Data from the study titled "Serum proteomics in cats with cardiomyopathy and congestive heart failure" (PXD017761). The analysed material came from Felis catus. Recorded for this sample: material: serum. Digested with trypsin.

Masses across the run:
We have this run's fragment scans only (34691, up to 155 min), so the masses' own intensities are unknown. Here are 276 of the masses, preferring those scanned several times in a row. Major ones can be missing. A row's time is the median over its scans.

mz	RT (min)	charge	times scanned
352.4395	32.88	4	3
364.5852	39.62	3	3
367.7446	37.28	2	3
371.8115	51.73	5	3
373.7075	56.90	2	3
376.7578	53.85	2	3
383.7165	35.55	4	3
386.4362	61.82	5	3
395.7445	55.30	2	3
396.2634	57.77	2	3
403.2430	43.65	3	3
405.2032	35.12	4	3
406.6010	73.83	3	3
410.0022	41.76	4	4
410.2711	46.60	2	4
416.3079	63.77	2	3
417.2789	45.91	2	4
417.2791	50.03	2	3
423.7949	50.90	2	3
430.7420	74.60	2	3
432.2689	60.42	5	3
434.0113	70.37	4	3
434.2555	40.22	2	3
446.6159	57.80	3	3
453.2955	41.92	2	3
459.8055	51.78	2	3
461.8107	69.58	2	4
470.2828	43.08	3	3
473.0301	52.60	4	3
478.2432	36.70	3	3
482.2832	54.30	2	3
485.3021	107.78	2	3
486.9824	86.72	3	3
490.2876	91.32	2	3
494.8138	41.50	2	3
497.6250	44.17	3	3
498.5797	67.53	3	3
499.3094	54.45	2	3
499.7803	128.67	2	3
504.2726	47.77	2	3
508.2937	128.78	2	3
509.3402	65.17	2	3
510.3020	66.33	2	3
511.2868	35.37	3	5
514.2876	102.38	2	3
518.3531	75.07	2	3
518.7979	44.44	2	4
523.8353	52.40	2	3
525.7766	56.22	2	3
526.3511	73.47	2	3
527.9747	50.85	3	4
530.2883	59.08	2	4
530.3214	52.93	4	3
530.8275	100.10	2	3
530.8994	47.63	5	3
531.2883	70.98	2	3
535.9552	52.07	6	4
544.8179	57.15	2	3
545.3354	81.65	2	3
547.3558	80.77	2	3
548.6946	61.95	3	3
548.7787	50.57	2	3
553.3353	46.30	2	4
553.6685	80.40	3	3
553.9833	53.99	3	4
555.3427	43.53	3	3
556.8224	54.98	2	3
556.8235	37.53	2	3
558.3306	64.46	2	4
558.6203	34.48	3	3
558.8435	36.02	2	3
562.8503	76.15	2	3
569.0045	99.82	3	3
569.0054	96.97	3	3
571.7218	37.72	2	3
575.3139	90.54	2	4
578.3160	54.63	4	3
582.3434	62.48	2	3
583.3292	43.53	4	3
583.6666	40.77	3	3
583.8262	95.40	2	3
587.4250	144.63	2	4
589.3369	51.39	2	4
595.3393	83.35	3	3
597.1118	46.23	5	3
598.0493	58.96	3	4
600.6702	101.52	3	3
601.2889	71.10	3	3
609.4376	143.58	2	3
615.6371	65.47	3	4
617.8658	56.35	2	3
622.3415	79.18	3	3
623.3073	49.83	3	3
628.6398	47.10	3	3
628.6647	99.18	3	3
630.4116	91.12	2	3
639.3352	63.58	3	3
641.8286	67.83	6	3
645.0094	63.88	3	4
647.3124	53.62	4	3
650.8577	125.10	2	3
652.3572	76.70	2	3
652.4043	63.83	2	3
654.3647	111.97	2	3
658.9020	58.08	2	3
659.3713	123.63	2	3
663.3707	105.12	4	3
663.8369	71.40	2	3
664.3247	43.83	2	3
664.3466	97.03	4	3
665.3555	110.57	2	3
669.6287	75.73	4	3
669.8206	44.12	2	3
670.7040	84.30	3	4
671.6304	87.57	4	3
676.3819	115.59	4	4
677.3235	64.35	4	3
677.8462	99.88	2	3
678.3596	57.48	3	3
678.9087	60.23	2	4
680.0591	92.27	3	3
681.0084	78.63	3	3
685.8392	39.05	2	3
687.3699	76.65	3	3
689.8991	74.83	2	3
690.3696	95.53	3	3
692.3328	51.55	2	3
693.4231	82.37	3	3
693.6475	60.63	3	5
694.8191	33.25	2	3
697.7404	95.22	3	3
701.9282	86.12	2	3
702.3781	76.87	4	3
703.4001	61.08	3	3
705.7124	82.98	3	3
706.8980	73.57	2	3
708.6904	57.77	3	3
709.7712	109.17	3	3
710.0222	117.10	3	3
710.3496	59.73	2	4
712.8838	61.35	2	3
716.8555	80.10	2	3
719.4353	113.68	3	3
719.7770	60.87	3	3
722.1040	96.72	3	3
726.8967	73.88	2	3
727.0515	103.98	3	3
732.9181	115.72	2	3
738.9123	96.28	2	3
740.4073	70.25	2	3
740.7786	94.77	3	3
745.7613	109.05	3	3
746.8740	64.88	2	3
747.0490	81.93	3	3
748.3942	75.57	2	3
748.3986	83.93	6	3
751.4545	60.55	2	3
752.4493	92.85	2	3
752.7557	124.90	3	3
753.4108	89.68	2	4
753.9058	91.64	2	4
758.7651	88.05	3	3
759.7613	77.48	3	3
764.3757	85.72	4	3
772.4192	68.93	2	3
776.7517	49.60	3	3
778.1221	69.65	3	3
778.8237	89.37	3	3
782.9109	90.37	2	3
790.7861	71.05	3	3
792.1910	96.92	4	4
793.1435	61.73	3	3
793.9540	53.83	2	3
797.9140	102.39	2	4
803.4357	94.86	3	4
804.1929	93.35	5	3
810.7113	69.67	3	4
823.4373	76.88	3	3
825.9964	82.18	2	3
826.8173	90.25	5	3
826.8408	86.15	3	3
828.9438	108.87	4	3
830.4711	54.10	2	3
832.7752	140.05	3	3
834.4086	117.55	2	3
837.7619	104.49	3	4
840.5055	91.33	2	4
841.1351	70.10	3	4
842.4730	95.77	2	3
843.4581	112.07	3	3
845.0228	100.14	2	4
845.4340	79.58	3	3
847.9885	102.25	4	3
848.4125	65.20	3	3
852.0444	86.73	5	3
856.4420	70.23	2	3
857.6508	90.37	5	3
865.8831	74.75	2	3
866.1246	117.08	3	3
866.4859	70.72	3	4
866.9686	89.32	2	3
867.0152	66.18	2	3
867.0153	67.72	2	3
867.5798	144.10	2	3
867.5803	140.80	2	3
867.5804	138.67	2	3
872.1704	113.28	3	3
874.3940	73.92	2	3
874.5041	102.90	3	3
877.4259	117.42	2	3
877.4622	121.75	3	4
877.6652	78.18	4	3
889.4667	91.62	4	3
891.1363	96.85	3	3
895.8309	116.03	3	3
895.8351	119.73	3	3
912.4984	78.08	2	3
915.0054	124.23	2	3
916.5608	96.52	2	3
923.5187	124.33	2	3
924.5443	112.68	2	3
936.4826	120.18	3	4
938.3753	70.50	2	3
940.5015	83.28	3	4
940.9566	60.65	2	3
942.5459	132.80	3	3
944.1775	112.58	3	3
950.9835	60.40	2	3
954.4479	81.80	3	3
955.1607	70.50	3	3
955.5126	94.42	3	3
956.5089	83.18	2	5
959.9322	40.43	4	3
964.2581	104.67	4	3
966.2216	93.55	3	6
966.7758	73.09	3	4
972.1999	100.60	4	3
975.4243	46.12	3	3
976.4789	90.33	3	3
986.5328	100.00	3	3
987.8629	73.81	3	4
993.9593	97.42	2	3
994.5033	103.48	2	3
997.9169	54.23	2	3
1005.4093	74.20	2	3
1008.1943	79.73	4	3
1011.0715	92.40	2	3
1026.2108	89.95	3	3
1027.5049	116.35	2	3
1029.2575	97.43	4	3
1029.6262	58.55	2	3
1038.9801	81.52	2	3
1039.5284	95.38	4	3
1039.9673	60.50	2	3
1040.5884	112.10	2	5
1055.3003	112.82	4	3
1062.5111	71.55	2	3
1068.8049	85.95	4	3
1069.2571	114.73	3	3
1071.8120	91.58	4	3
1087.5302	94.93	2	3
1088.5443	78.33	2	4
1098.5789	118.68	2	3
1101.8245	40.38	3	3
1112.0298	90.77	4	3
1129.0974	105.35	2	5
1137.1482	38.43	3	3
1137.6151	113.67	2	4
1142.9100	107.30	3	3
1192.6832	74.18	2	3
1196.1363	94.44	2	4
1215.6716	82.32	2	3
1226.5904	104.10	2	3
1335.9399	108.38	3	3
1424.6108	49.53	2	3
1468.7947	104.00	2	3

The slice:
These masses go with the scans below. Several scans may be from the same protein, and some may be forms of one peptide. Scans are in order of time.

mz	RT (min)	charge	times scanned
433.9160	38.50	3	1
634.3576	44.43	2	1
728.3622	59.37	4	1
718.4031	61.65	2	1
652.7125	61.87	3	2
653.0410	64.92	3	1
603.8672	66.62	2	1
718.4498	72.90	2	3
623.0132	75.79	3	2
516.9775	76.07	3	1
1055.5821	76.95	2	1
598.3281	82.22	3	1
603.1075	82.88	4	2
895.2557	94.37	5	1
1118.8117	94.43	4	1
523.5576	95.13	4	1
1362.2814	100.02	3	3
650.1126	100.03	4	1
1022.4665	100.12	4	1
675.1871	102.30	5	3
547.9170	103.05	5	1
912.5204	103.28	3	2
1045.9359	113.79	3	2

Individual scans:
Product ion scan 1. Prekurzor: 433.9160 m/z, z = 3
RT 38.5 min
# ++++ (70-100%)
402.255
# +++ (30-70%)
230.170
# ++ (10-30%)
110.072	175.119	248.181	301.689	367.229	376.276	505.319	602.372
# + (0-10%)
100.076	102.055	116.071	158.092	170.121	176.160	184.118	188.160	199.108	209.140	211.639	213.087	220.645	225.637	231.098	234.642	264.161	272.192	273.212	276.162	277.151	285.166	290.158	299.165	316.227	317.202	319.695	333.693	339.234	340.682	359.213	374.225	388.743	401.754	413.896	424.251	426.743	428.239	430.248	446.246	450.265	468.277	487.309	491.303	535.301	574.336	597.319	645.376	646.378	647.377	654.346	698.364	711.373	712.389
Peak annotations:
376.28  y1 +K(+229.16)
505.32  y2 +E
602.37  y3 +P
301.69  y3++
367.23  b1 +(+229.16)-H
184.12  b1++
468.28  b2 +T
234.64  b2++
597.32  b3 +E
299.17  b3++
698.36  b4 +T
487.31  y2-H2O
450.27  b2-H2O
225.64  b2-H2O++
290.16  b3-H2O++
340.68  b4-H2O++
339.23  a1
428.24  prec-NH3+++
102.06  immonium E
110.07  immonium H
230.17  cleaved tag
Top hit: (+229.16)-HTETPEK(+229.16), probability 95%
Protein: Alpha-2-macroglobulin (A2M, A0ABI7YCN6)

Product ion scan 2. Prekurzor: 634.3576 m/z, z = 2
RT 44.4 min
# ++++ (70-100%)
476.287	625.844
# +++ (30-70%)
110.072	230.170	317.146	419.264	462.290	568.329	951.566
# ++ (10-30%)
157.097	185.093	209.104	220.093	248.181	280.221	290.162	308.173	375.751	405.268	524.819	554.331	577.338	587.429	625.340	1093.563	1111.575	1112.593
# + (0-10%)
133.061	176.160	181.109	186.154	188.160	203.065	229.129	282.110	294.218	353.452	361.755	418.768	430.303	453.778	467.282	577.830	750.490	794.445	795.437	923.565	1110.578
Peak annotations:
133.06  y1 +N
220.09  y2 +S
317.15  y3 +P
587.43  b1 +(+229.16)-K(+229.16)
750.49  b2 +Y
951.57  b4 +SN
476.29  b4++
524.82  b5++ +P
568.33  b6++ +S
203.07  y2-NH3
467.28  b4-H2O++
923.57  a4
625.84  prec-NH3++
157.10  int. PS-CO
185.09  int. PS
230.17  cleaved tag
Top hit: (+229.16)-K(+229.16)YSNPSN, probability 95%
Protein: Alpha-2-macroglobulin (A2M, A0ABI7YCN6)

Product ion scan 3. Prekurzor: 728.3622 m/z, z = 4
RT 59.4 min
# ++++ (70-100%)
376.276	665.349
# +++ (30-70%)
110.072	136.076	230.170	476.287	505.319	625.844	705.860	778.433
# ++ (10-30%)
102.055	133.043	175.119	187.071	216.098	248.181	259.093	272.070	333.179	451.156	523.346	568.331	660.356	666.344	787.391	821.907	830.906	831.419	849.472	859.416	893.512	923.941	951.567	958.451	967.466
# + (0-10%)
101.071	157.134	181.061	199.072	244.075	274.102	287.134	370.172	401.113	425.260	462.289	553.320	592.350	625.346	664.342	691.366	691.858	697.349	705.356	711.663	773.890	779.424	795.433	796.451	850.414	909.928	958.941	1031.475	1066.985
Compared with scan 2, this peptide measures about 1642.72 Da heavier. Recurring here: scan 2's b4, b4++ and b6++.
Peak annotations:
376.28  y1 +K(+229.16)
505.32  y2 +E
665.35  y3 +C(+57.02)
333.18  y3++
778.43  y4 +I
849.47  y5 +A
951.57  b4
476.29  b4++
568.33  b6++ +PS
625.84  b7++ +N(+0.98)
705.86  b8++ +C(+57.02)
787.39  b9++ +Y
830.91  b10++ +S
859.42  b11++ +G
923.94  b12++ +E
1031.48  b14++ +SQ
697.35  b8-NH3++
821.91  b10-H2O++
850.41  b11-H2O++
958.45  b13-H2O++
958.94  b13-NH3++
187.07  int. GE
216.10  int. SQ
274.10  int. SGE
287.13  int. SQA
101.07  immonium Q
102.06  immonium E
133.04  immonium C(cam)
136.08  immonium Y
230.17  cleaved tag
Top hit: (+229.16)-K(+229.16)YSNPSN(+0.98)C(+57.02)YSGESQAIC(+57.02)EK(+229.16), probability 98%
Protein: Alpha-2-macroglobulin (A2M, A0ABI7YCN6)

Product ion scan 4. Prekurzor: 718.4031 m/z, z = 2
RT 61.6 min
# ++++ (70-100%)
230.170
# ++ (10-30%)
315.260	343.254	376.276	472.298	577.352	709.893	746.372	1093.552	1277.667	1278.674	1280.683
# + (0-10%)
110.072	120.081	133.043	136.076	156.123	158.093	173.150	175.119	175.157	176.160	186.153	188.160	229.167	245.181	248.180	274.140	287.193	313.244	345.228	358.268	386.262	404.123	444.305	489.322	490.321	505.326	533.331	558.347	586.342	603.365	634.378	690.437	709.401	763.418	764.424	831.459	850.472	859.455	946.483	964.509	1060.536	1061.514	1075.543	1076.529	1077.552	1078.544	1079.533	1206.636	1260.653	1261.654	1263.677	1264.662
Peak annotations:
376.28  y1 +K(+229.16)
490.32  y2 +N
577.35  y3 +S
690.44  y4 +L
850.47  y5 +C(+57.02)
964.51  y6 +N
1093.55  y7 +E
343.25  b1 +(+229.16)-I
472.30  b2 +E
586.34  b3 +N
746.37  b4 +C(+57.02)
859.46  b5 +L
946.48  b6 +S
1060.54  b7 +N
358.27  y1-H2O
1075.54  y7-H2O
1076.53  y7-NH3
315.26  a1
444.31  a2
558.35  a3
831.46  a5
709.40  prec-H2O++
709.89  prec-NH3++
404.12  int. ENC(+57.02)
133.04  immonium C(cam)
230.17  cleaved tag
Top hit: (+229.16)-IENC(+57.02)LSNK(+229.16), probability 99%
Protein: Alpha-2-macroglobulin (A2M, A0ABI7YCN6)

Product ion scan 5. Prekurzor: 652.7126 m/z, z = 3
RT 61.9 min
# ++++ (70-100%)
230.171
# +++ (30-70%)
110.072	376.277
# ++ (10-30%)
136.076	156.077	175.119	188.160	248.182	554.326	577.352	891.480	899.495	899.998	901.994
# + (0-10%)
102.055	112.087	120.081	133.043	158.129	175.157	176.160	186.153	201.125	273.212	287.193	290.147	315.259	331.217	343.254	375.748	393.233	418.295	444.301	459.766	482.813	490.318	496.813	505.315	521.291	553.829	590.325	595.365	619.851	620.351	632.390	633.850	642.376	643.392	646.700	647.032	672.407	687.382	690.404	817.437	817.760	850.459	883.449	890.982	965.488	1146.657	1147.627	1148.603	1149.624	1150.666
Relative to scan 4, this peptide measures about 520.32 Da heavier. Recurring here: that scan's y1, y2, y3 and y5.
Peak annotations:
376.28  y1 +K(+229.16)
490.32  y2 +N
577.35  y3 +S
850.46  y5 +C(+57.02)L
393.23  b1 +(+229.16)-Y
375.75  b2++ +K(+229.16)
496.81  b4++ +IE
553.83  b5++ +N
633.85  b6++ +C(+57.02)
646.70  prec-H2O+++
647.03  prec-NH3+++
102.06  immonium E
133.04  immonium C(cam)
136.08  immonium Y
230.17  cleaved tag
Top hit: (+229.16)-YK(+229.16)IENC(+57.02)LSNK(+229.16), probability 99%
Protein: Alpha-2-macroglobulin (A2M, A0ABI7YCN6)

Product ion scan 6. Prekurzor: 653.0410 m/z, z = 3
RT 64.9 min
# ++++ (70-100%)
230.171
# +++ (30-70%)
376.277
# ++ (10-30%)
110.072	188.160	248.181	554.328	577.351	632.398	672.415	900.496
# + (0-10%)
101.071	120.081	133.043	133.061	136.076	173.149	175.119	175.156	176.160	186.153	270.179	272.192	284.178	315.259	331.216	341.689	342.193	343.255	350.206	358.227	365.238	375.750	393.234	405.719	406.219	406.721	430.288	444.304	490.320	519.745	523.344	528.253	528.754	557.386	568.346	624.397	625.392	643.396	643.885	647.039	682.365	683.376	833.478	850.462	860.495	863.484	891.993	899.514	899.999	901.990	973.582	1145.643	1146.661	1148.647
Relative to scan 5, the neutral mass is about 0.99 Da heavier. The peaks in common include scan 5's b1, b2++, y1, y2, y3 and y5. Shifted by that mass, divided by the ion's charge: scan 5's b5++ to 554.33.
Peak annotations:
376.28  y1 +K(+229.16)
490.32  y2 +N
577.35  y3 +S
850.46  y5 +C(+57.02)L
393.23  b1 +(+229.16)-Y
375.75  b2++ +K(+229.16)
554.33  b5++ +IEN(+0.98)
682.37  b7-NH3++
365.24  a1
647.04  prec-H2O+++
133.04  immonium C(cam)
136.08  immonium Y
230.17  cleaved tag
Top hit: (+229.16)-YK(+229.16)IEN(+0.98)C(+57.02)LSNK(+229.16), probability 98%
Protein: Alpha-2-macroglobulin (A2M, A0ABI7YCN6)

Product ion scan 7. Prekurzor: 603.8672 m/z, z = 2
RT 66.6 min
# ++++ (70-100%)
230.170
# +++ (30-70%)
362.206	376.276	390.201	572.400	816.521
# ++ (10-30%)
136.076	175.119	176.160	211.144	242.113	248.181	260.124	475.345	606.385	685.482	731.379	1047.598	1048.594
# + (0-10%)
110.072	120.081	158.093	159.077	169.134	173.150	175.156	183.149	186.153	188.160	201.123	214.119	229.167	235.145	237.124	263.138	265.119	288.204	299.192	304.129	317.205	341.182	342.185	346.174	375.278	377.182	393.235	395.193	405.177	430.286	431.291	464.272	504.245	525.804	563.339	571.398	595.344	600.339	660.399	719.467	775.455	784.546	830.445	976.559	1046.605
Peak annotations:
376.28  y1 +K(+229.16)
475.35  y2 +V
572.40  y3 +P
685.48  y4 +L
784.55  y5 +V
159.08  b2 +TG
260.12  b3 +T
242.11  b3-H2O
405.18  b4-H2O
504.25  b5-H2O
136.08  immonium Y
230.17  cleaved tag
Top hit: TGTYVLPVK(+229.16), probability 99%
Protein: Alpha-2-macroglobulin (A2M, A0ABI7YCN6)

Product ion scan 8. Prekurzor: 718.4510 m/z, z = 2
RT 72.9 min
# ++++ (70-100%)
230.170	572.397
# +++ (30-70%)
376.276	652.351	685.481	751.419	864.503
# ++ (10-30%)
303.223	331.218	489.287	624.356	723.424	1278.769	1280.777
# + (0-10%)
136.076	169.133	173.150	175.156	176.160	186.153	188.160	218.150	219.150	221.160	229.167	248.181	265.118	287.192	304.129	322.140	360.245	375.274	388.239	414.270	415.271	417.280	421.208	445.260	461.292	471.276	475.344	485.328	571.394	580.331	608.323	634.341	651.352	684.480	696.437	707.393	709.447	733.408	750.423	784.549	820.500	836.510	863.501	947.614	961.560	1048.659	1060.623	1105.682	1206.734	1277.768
Compared with scan 7, this peptide measures about 229.17 Da heavier. Recurring here: that scan's y1, y2, y3, y4 and y5. Shifted by that mass: scan 7's b2 to 388.24, b3 to 489.29.
Peak annotations:
376.28  y1 +K(+229.16)
475.34  y2 +V
572.40  y3 +P
685.48  y4 +L
784.55  y5 +V
947.61  y6 +Y
1048.66  y7 +T
1105.68  y8 +G
331.22  b1 +(+229.16)-T
388.24  b2 +G
489.29  b3 +T
652.35  b4 +Y
751.42  b5 +V
864.50  b6 +L
961.56  b7 +P
1060.62  b8 +V
471.28  b3-H2O
634.34  b4-H2O
733.41  b5-H2O
303.22  a1
360.25  a2
461.29  a3
624.36  a4
723.42  a5
836.51  a6
709.45  prec-H2O++
265.12  int. TY
304.13  int. GTY-H2O
322.14  int. GTY
421.21  int. GTYV
136.08  immonium Y
230.17  cleaved tag
Top hit: (+229.16)-TGTYVLPVK(+229.16), probability 99%
Protein: Alpha-2-macroglobulin (A2M, A0ABI7YCN6)

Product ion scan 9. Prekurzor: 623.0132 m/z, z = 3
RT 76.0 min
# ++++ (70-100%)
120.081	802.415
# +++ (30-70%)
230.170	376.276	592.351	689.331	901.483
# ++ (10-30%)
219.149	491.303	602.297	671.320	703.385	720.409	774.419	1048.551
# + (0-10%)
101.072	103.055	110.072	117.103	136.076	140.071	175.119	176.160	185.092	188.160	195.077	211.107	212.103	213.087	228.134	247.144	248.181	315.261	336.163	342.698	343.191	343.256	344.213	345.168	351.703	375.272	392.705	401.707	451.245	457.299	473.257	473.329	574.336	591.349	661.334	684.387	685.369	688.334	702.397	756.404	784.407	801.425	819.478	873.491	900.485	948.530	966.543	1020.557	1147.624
Peak annotations:
376.28  y1 +K(+229.16)
491.30  y2 +D
592.35  y3 +T
720.41  y4 +Q
819.48  y5 +V
966.54  y6 +F
344.21  b1 +(+229.16)-N
473.26  b2 +E
602.30  b3 +E
689.33  b4 +S
802.42  b5 +L
901.48  b6 +V
1048.55  b7 +F
1147.62  b8 +V
574.34  y3-H2O
702.40  y4-H2O
703.39  y4-NH3
351.70  y4-H2O++
948.53  y6-H2O
671.32  b4-H2O
784.41  b5-H2O
661.33  a4
774.42  a5
873.49  a6
1020.56  a7
219.15  int. VF-CO
228.13  int. VQ
247.14  int. VF
101.07  immonium Q
120.08  immonium F
230.17  cleaved tag
Top hit: (+229.16)-NEESLVFVQTDK(+229.16), probability 99%
Protein: Alpha-2-macroglobulin (A2M, A0ABI7YCN6)

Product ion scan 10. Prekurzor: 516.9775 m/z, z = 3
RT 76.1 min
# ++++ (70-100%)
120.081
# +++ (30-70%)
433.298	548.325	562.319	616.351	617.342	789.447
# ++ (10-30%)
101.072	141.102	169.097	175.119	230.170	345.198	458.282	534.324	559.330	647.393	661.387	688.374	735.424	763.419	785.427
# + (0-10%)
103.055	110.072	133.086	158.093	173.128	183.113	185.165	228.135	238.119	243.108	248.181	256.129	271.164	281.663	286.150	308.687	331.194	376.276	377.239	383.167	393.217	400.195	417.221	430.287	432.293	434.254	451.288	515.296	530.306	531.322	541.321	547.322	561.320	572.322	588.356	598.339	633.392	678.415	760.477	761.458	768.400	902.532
Peak annotations:
376.28  y1 +K(+229.16)
433.30  y2 +G
548.33  y3 +D
647.39  y4 +V
760.48  y5 +L
377.24  b1 +(+229.16)-F
562.32  b3 +GQ
661.39  b4 +V
789.45  b5 +Q
902.53  b6 +L
534.32  a3
633.39  a4
228.14  int. QV
101.07  immonium Q
120.08  immonium F
230.17  cleaved tag
Top hit: (+229.16)-FGQVQLVDGK(+229.16), probability 99%
Protein: Alpha-2-macroglobulin (A2M, A0ABI7YCN6)

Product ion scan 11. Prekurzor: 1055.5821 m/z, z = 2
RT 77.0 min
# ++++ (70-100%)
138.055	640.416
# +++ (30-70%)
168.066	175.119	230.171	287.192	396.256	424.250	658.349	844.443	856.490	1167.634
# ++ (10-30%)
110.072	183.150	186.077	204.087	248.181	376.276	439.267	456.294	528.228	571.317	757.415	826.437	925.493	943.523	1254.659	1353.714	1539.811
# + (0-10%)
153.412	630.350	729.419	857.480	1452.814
Peak annotations:
175.12  y1 +R
456.29  y4 +PIA
640.42  y6 +IA
856.49  y8 +TD
1167.63  y11 +PVD
1353.71  y13 +SV
1452.81  y14 +V
1539.81  y15 +S
287.19  b1 +(+229.16)-G
424.25  b2 +H
571.32  b3 +F
658.35  b4 +S
757.42  b5 +V
844.44  b6 +S
943.52  b7 +V
1254.66  b10 +PVD
439.27  y4-NH3
826.44  b6-H2O
925.49  b7-H2O
396.26  a2
630.35  a4
729.42  a5
528.23  int. PVDTD
110.07  immonium H
230.17  cleaved tag
Top hit: (+229.16)-GHFSVSVPVDTDIAPIAR, probability 99%
Protein: Alpha-2-macroglobulin (A2M, A0ABI7YCN6)

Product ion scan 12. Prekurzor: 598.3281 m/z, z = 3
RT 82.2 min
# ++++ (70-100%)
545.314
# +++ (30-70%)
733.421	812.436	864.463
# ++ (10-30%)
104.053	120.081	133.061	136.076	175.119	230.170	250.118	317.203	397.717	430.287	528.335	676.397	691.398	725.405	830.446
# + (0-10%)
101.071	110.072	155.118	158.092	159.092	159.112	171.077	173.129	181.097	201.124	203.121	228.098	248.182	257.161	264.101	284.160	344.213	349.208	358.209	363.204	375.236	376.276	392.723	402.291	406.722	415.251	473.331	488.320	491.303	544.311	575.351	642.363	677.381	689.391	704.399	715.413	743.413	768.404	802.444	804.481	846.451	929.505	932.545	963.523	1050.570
Peak annotations:
175.12  y1 +R
375.24  y3 +TV
488.32  y4 +L
575.35  y5 +S
676.40  y6 +T
733.42  y7 +G
864.46  y8 +M
963.52  y9 +V
1050.57  y10 +S
317.20  b1 +(+229.16)-S
430.29  b2 +I
545.31  b3 +D
642.36  b4 +P
743.41  b5 +T
830.45  b6 +S
929.51  b7 +V
158.09  y1-NH3
257.16  y2-NH3
358.21  y3-NH3
715.41  y7-H2O
846.45  y8-H2O
725.41  b5-H2O
812.44  b6-H2O
402.29  a2
173.13  int. SL-CO
201.12  int. SL
104.05  immonium M
230.17  cleaved tag
Top hit: (+229.16)-SIDPTSVMGTSLTVR, probability 99%
Protein: Alpha-2-macroglobulin (A2M, A0ABI7YCN6)

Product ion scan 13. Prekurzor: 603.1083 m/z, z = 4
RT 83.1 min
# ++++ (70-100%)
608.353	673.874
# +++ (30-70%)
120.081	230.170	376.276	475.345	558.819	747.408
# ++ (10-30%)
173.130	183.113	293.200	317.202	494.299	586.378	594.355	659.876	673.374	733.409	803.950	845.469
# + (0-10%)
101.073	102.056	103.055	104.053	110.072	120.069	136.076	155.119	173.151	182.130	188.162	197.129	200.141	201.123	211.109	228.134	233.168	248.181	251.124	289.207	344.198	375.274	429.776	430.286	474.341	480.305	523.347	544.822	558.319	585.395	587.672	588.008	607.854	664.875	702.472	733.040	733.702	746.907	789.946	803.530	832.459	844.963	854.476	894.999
Peak annotations:
376.28  y1 +K(+229.16)
475.35  y2 +V
702.47  y4 +VQ
317.20  b1 +(+229.16)-S
429.78  b4++ +PSK(+229.16)
494.30  b5++ +E
558.82  b6++ +E
608.35  b7++ +V
673.87  b8++ +M
747.41  b9++ +F
803.95  b10++ +L
854.48  b11++ +T
585.40  y3-H2O
586.38  y3-NH3
664.88  b8-H2O++
845.47  b11-H2O++
895.00  b12-H2O++
289.21  a1
173.13  int. TV-CO
183.11  int. TV-H2O
200.14  int. VQ-CO
201.12  int. TV
228.13  int. VQ
102.06  immonium E
104.05  immonium M
120.08  immonium F
230.17  cleaved tag
Top hit: (+229.16)-SPSK(+229.16)EEVMFLTVQVK(+229.16), probability 99%
Protein: Alpha-2-macroglobulin (A2M, A0ABI7YCN6)

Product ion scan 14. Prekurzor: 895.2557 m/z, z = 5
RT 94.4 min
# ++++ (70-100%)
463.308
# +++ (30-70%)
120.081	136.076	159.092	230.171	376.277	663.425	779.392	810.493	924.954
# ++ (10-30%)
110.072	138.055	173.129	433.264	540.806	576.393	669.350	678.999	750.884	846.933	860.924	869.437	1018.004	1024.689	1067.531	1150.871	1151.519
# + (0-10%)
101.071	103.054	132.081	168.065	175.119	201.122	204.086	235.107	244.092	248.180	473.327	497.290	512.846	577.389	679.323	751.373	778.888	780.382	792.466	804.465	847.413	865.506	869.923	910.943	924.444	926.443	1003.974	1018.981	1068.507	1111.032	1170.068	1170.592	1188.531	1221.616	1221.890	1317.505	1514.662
Peak annotations:
376.28  y1 +K(+229.16)
463.31  y2 +S
576.39  y3 +L
663.43  y4 +S
810.49  y5 +F
865.51  b3 +(+229.16)-YK(+229.16)D
433.26  b3++
497.29  b4++ +Q
540.81  b5++ +S
669.35  b7++ +PC(+57.02)
750.88  b8++ +Y
779.39  b9++ +G
860.92  b10++ +Y
924.95  b11++ +Q
1018.00  b12++ +W
1067.53  b13++ +V
1111.03  b14++ +S
1150.87  b25+++
173.13  int. SL-CO
201.12  int. SL
235.11  int. AY
244.09  int. DQ
101.07  immonium Q
110.07  immonium H
120.08  immonium F
136.08  immonium Y
159.09  immonium W
230.17  cleaved tag
Top hit: (+229.16)-YK(+229.16)DQSPC(+57.02)YGYQWVSAENEEAYHTANLVFSLSK(+229.16), probability 90%
Protein: Alpha-2-macroglobulin (A2M, A0ABI7YCN6)

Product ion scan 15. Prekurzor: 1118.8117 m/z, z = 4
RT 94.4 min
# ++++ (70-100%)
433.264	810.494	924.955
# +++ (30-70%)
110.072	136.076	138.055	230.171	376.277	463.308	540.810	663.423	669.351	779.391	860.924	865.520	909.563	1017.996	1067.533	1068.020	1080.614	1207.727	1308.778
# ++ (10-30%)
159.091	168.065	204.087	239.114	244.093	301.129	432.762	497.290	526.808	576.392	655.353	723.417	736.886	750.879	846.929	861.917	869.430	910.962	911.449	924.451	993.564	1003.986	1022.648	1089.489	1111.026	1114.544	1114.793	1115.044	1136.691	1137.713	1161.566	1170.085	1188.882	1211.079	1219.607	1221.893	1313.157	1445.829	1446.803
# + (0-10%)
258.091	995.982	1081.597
Same neutral mass as scan 14, at another charge and at about the same time. Recurring here: that scan's b11++, b12++, b13++, y1, y2, y3, y4 and y5.
Peak annotations:
376.28  y1 +K(+229.16)
463.31  y2 +S
576.39  y3 +L
663.42  y4 +S
810.49  y5 +F
909.56  y6 +V
1022.65  y7 +L
1136.69  y8 +N
1207.73  y9 +A
1308.78  y10 +T
1445.83  y11 +H
723.42  y11++
1170.09  y19++
1219.61  y20++ +V
865.52  b3 +(+229.16)-YK(+229.16)D
433.26  b3++
993.56  b4 +Q
497.29  b4++
1080.61  b5 +S
540.81  b5++
669.35  b7++ +PC(+57.02)
750.88  b8++ +Y
779.39  b9++ +G
860.92  b10++ +Y
924.96  b11++ +Q
1018.00  b12++ +W
1067.53  b13++ +V
1211.08  b16++ +SAE
1161.57  y19-NH3++
1114.54  prec-NH3++++
239.11  int. HT
244.09  int. DQ
258.09  int. PC(+57.02)
301.13  int. YH
110.07  immonium H
136.08  immonium Y
159.09  immonium W
230.17  cleaved tag
1114.79  prec-NH3++++ isotope
1115.04  prec-NH3++++ 2nd isotope
Top hit: (+229.16)-YK(+229.16)DQSPC(+57.02)YGYQWVSAENEEAYHTANLVFSLSK(+229.16), probability 99%
Protein: Alpha-2-macroglobulin (A2M, A0ABI7YCN6)

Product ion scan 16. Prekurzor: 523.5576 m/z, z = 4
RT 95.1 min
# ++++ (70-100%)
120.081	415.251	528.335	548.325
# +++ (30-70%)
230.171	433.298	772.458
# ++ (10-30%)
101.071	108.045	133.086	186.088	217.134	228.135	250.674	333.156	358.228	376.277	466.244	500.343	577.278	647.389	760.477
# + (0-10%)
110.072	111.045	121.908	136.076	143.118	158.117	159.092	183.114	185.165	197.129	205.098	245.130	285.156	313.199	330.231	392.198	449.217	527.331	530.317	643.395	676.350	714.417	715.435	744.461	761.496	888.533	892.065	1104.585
Compared with scan 10, the neutral mass is about 542.29 Da heavier. Recurring here: that scan's y1, y2, y3, y4 and y5.
Peak annotations:
376.28  y1 +K(+229.16)
433.30  y2 +G
548.33  y3 +D
647.39  y4 +V
760.48  y5 +L
888.53  y6 +Q
358.23  b1 +(+229.16)-Q
415.25  b2 +G
528.34  b3 +I
772.46  b5 +PF
530.32  y3-H2O
330.23  a1
500.34  a3
744.46  a5
186.09  int. GQ
205.10  int. FG
217.13  int. PF-CO
228.14  int. QV
245.13  int. PF
285.16  int. GQV
333.16  int. FGQ
392.20  int. PFF
449.22  int. PFFG
577.28  int. PFFGQ
676.35  int. PFFGQV
101.07  immonium Q
120.08  immonium F
230.17  cleaved tag
Top hit: (+229.16)-QGIPFFGQVQLVDGK(+229.16), probability 99%
Protein: Alpha-2-macroglobulin (A2M, A0ABI7YCN6)

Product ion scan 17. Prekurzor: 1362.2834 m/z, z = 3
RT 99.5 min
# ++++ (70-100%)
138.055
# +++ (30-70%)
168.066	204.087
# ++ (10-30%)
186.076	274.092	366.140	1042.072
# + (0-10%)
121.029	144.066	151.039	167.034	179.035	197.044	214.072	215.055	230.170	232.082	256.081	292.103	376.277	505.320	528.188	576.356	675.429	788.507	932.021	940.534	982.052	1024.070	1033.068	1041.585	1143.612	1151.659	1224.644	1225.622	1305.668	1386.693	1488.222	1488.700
Peak annotations:
376.28  y1 +K(+229.16)
505.32  y2 +E
576.36  y3 +A
675.43  y4 +V
788.51  y5 +L
1151.66  y8 +FTD
138.06  HexNAc fragment oxonium
144.07  HexNAc fragment oxonium
168.07  HexNAc-2H2O oxonium
186.08  HexNAc-H2O oxonium
204.09  HexNAc oxonium
274.09  NeuAc-H2O oxonium
292.10  NeuAc oxonium
366.14  HexHexNAc oxonium
528.19  Hex2HexNAc oxonium
940.53  Y0++
1042.07  Y1++
1143.61  Y2++
1224.64  Y3++
1305.67  Y4++
1386.69  Y5++
230.17  cleaved tag
Top hit: (+229.16)-GN(+2204.77)QSLFTDLVAEK(+229.16), probability 90%
Protein: Alpha-2-macroglobulin (A2M, A0ABI7YCN6)

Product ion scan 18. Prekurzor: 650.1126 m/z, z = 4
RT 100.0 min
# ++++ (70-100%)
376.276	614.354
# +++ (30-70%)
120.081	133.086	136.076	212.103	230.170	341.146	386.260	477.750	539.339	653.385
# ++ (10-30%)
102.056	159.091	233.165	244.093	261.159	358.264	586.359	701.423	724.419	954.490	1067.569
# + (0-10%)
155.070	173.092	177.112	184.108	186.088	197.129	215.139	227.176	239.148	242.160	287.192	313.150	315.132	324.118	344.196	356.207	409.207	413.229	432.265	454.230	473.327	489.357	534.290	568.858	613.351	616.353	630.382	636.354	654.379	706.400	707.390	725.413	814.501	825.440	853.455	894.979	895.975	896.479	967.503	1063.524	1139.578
Peak annotations:
376.28  y1 +K(+229.16)
539.34  y2 +Y
653.39  y3 +N
724.42  y4 +A
853.46  y5 +E
967.50  y6 +N
287.19  b1 +(+229.16)-G
386.26  b2 +V
614.35  b4 +PM
636.35  y3-NH3
707.39  y4-NH3
358.26  a2
586.36  a4
173.09  int. TA
186.09  int. AN
197.13  int. VP
215.14  int. IT
227.18  int. LI
233.17  int. IF-CO
244.09  int. NE
261.16  int. IF
315.13  int. ANE
102.06  immonium E
120.08  immonium F
136.08  immonium Y
230.17  cleaved tag
Top hit: (+229.16)-GVPMP(+15.99)NELIFITANEANYK(+229.16) isolated at M+2, probability 80%; alternatively (+229.16)-GVPM(+15.99)PNELIFITANEANYK(+229.16) isolated at M+2, probability 5%
Positional isomers that this scan does not fully resolve.
Protein: Alpha-2-macroglobulin (A2M, A0ABI7YCN6)

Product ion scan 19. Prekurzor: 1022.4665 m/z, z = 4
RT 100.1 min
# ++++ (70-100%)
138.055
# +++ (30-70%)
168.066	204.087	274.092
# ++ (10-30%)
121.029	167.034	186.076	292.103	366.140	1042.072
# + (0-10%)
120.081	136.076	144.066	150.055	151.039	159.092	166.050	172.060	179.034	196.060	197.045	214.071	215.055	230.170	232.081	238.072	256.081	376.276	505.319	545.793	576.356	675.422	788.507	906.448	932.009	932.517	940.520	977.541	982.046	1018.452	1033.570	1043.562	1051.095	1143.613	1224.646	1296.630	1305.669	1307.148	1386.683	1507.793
Peak annotations:
376.28  y1 +K(+229.16)
505.32  y2 +E
576.36  y3 +A
675.42  y4 +V
788.51  y5 +L
138.06  HexNAc fragment oxonium
144.07  HexNAc fragment oxonium
168.07  HexNAc-2H2O oxonium
186.08  HexNAc-H2O oxonium
204.09  HexNAc oxonium
274.09  NeuAc-H2O oxonium
292.10  NeuAc oxonium
366.14  HexHexNAc oxonium
940.52  Y0++
1042.07  Y1++
1143.61  Y2++
1224.65  Y3++
1305.67  Y4++
1386.68  Y5++
120.08  immonium F
230.17  cleaved tag
Top hit: (+229.16)-GN(+2204.77)QSLFTDLVAEK(+229.16) isolated at M+2, probability 90%
Protein: Alpha-2-macroglobulin (A2M, A0ABI7YCN6)

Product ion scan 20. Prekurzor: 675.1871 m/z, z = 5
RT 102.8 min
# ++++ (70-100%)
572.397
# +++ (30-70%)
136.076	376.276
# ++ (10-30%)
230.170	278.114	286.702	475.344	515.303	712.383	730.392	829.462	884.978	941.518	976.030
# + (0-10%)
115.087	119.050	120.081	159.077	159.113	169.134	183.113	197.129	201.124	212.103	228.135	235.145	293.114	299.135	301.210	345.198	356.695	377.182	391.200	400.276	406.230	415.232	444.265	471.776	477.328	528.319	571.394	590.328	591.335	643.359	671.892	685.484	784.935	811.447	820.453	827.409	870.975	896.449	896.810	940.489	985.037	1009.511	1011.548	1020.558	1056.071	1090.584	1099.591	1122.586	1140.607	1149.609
Peak annotations:
376.28  y1 +K(+229.16)
475.34  y2 +V
572.40  y3 +P
286.70  y3++
685.48  y4 +L
301.21  b1 +(+229.16)-A
400.28  b2 +V
515.30  b3 +D
643.36  b4 +Q
730.39  b5 +S
829.46  b6 +V
671.89  b10++
784.94  b12++ +PE
820.45  b13++ +A
884.98  b14++ +E
941.52  b15++ +L
985.04  b16++ +S
1020.56  b17++ +A
1056.07  b18++ +A
1099.59  b19++ +S
712.38  b5-H2O
811.45  b6-H2O
976.03  b16-H2O++
1011.55  b17-H2O++
1090.58  b19-H2O++
1140.61  b20-NH3++
159.08  int. SA
169.13  int. PV-CO
183.11  int. LS-H2O
197.13  int. PV
201.12  int. LS
228.14  int. NL
278.11  int. YN
377.18  int. VYN
391.20  int. YNL
136.08  immonium Y
230.17  cleaved tag
Top hit: (+229.16)-AVDQSVLLMRPEAELSAASVYNLLPVK(+229.16), probability 99%
Protein: Alpha-2-macroglobulin (A2M, A0ABI7YCN6)

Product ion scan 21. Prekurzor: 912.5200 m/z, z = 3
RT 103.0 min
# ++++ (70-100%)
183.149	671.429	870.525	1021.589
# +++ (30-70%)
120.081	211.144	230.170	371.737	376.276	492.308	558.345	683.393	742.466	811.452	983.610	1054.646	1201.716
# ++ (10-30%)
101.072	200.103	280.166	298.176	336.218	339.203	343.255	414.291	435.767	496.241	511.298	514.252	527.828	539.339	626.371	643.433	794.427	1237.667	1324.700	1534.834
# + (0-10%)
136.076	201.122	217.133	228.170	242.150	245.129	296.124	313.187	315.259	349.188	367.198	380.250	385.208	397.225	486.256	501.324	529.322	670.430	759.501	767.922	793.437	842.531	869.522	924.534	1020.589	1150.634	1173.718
Peak annotations:
376.28  y1 +K(+229.16)
539.34  y2 +Y
626.37  y3 +S
683.39  y4 +G
811.45  y5 +Q
924.53  y6 +I
1021.59  y7 +P
511.30  y7++
1150.63  y8 +E
1237.67  y9 +S
1324.70  y10 +S
1534.83  y12 +PL
767.92  y12++
343.26  b1 +(+229.16)-L
414.29  b2 +A
501.32  b3 +S
558.35  b4 +G
671.43  b5 +L
742.47  b6 +A
870.53  b7 +Q
983.61  b8 +L
1054.65  b9 +A
1201.72  b10 +F
793.44  y5-H2O
794.43  y5-NH3
397.23  y5-H2O++
315.26  a1
643.43  a5
842.53  a7
1173.72  a10
183.15  int. PL-CO
200.10  int. AQ
201.12  int. LS
211.14  int. PL
217.13  int. FP-CO
242.15  int. QL
245.13  int. FP
280.17  int. PLS-H2O
298.18  int. PLS
313.19  int. LAQ
339.20  int. PIQ
385.21  int. PLSS
514.25  int. PLSSE
101.07  immonium Q
120.08  immonium F
136.08  immonium Y
230.17  cleaved tag
Top hit: (+229.16)-LASGLAQLAFPLSSEPIQGSYK(+229.16), probability 99%
Protein: Alpha-2-macroglobulin (A2M, A0ABI7YCN6)

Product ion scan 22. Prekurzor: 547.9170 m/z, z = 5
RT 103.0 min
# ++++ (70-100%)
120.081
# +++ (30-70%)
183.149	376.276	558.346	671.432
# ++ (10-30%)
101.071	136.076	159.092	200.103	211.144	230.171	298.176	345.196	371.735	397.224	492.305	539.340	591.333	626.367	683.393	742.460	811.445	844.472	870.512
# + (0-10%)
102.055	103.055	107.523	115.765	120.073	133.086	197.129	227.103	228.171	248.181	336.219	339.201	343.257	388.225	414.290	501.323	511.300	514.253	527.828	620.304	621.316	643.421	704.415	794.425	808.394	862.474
The same neutral mass as scan 21, in a different charge state and at about the same time. Shared peaks include scan 21's b6, b7, y1, y2, y3, y4, y5 and y7++.
Peak annotations:
376.28  y1 +K(+229.16)
539.34  y2 +Y
626.37  y3 +S
683.39  y4 +G
811.45  y5 +Q
511.30  y7++ +PI
343.26  b1 +(+229.16)-L
414.29  b2 +A
501.32  b3 +S
558.35  b4 +G
671.43  b5 +L
742.46  b6 +A
870.51  b7 +Q
794.43  y5-NH3
397.22  y5-H2O++
183.15  int. PL-CO
200.10  int. AQ
211.14  int. PL
227.10  int. EP
298.18  int. PLS
339.20  int. PIQ
514.25  int. PLSSE
101.07  immonium Q
102.06  immonium E
120.08  immonium F
136.08  immonium Y
230.17  cleaved tag
Top hit: (+229.16)-LASGLAQLAFPLSSEPIQGSYK(+229.16), probability 99%
Protein: Alpha-2-macroglobulin (A2M, A0ABI7YCN6)

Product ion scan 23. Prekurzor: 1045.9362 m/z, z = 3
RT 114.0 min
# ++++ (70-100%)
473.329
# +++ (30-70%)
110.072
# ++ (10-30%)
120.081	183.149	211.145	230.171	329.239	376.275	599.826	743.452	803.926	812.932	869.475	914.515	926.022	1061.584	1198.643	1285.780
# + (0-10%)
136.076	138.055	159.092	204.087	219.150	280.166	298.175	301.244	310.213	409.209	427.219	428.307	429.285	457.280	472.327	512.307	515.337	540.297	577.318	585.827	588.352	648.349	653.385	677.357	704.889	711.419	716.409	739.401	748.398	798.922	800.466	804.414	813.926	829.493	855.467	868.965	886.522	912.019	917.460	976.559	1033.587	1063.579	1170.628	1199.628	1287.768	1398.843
Peak annotations:
376.28  y1 +K(+229.16)
473.33  y2 +P
588.35  y3 +D
716.41  y4 +Q
829.49  y5 +I
976.56  y6 +F
1285.78  y9 +PLV
1398.84  y10 +I
329.24  b1 +(+229.16)-V
428.31  b2 +V
515.34  b3 +S
743.45  b5 +LD
800.47  b6 +G
914.52  b7 +N
1061.58  b8 +F
1198.64  b9 +H
599.83  b9++
648.35  b10++ +P
704.89  b11++ +L
748.40  b12++ +S
812.93  b13++ +E
869.48  b14++ +L
926.02  b15++ +I
739.40  b12-H2O++
803.93  b13-H2O++
804.41  b13-NH3++
301.24  a1
886.52  a7
1033.59  a8
183.15  int. PL-CO
211.15  int. PL
280.17  int. PLS-H2O
298.18  int. PLS
310.21  int. PLV
427.22  int. PLSE
457.28  int. PLVF
653.39  int. PLSELI
110.07  immonium H
120.08  immonium F
230.17  cleaved tag
Top hit: (+229.16)-VVSLDGNFHPLSELIPLVFIQDPK(+229.16), probability 99%
Protein: Alpha-2-macroglobulin (A2M, A0ABI7YCN6)

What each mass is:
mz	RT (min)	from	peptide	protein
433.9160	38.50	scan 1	(+229.16)-HTETPEK(+229.16)	A2M
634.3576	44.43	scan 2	(+229.16)-K(+229.16)YSNPSN	A2M
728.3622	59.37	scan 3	(+229.16)-K(+229.16)YSNPSN(+0.98)C(+57.02)YSGESQAIC(+57.02)EK(+229.16)	A2M
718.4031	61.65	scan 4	(+229.16)-IENC(+57.02)LSNK(+229.16)	A2M
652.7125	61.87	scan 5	(+229.16)-YK(+229.16)IENC(+57.02)LSNK(+229.16)	A2M
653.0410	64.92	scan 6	(+229.16)-YK(+229.16)IEN(+0.98)C(+57.02)LSNK(+229.16)	A2M
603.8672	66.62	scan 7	TGTYVLPVK(+229.16)	A2M
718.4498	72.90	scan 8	(+229.16)-TGTYVLPVK(+229.16)	A2M
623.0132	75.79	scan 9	(+229.16)-NEESLVFVQTDK(+229.16)	A2M
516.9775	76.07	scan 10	(+229.16)-FGQVQLVDGK(+229.16)	A2M
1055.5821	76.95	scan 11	(+229.16)-GHFSVSVPVDTDIAPIAR	A2M
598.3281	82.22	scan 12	(+229.16)-SIDPTSVMGTSLTVR	A2M
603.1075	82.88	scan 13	(+229.16)-SPSK(+229.16)EEVMFLTVQVK(+229.16)	A2M
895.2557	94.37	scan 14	(+229.16)-YK(+229.16)DQSPC(+57.02)YGYQWVSAENEEAYHTANLVFSLSK(+229.16)	A2M
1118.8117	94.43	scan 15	(+229.16)-YK(+229.16)DQSPC(+57.02)YGYQWVSAENEEAYHTANLVFSLSK(+229.16)	A2M
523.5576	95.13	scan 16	(+229.16)-QGIPFFGQVQLVDGK(+229.16)	A2M
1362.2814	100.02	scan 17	(+229.16)-GN(+2204.77)QSLFTDLVAEK(+229.16)	A2M
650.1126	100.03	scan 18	(+229.16)-GVPMP(+15.99)NELIFITANEANYK(+229.16) isolated at M+2 (site uncertain)	A2M
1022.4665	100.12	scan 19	(+229.16)-GN(+2204.77)QSLFTDLVAEK(+229.16) isolated at M+2	A2M
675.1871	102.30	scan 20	(+229.16)-AVDQSVLLMRPEAELSAASVYNLLPVK(+229.16)	A2M
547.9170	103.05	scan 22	(+229.16)-LASGLAQLAFPLSSEPIQGSYK(+229.16)	A2M
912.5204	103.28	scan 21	(+229.16)-LASGLAQLAFPLSSEPIQGSYK(+229.16)	A2M
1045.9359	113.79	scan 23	(+229.16)-VVSLDGNFHPLSELIPLVFIQDPK(+229.16)	A2M

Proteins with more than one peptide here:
- Scans 1, 2, 3, 4, 5, 6, 7, 8, 9, 10, 11, 12, 13, 14, 15, 16, 17, 18, 19, 20, 21, 22 and 23: 18 peptides of Alpha-2-macroglobulin (A2M, A0ABI7YCN6). These scans cover residues 29-35, 58-70, 83-97, 113-124, 137-160, 172-193, 260-278, 350-383, 397-411, 414-445, 497-505, 511-528, 547-556 and 588-614 of its 1464 residues.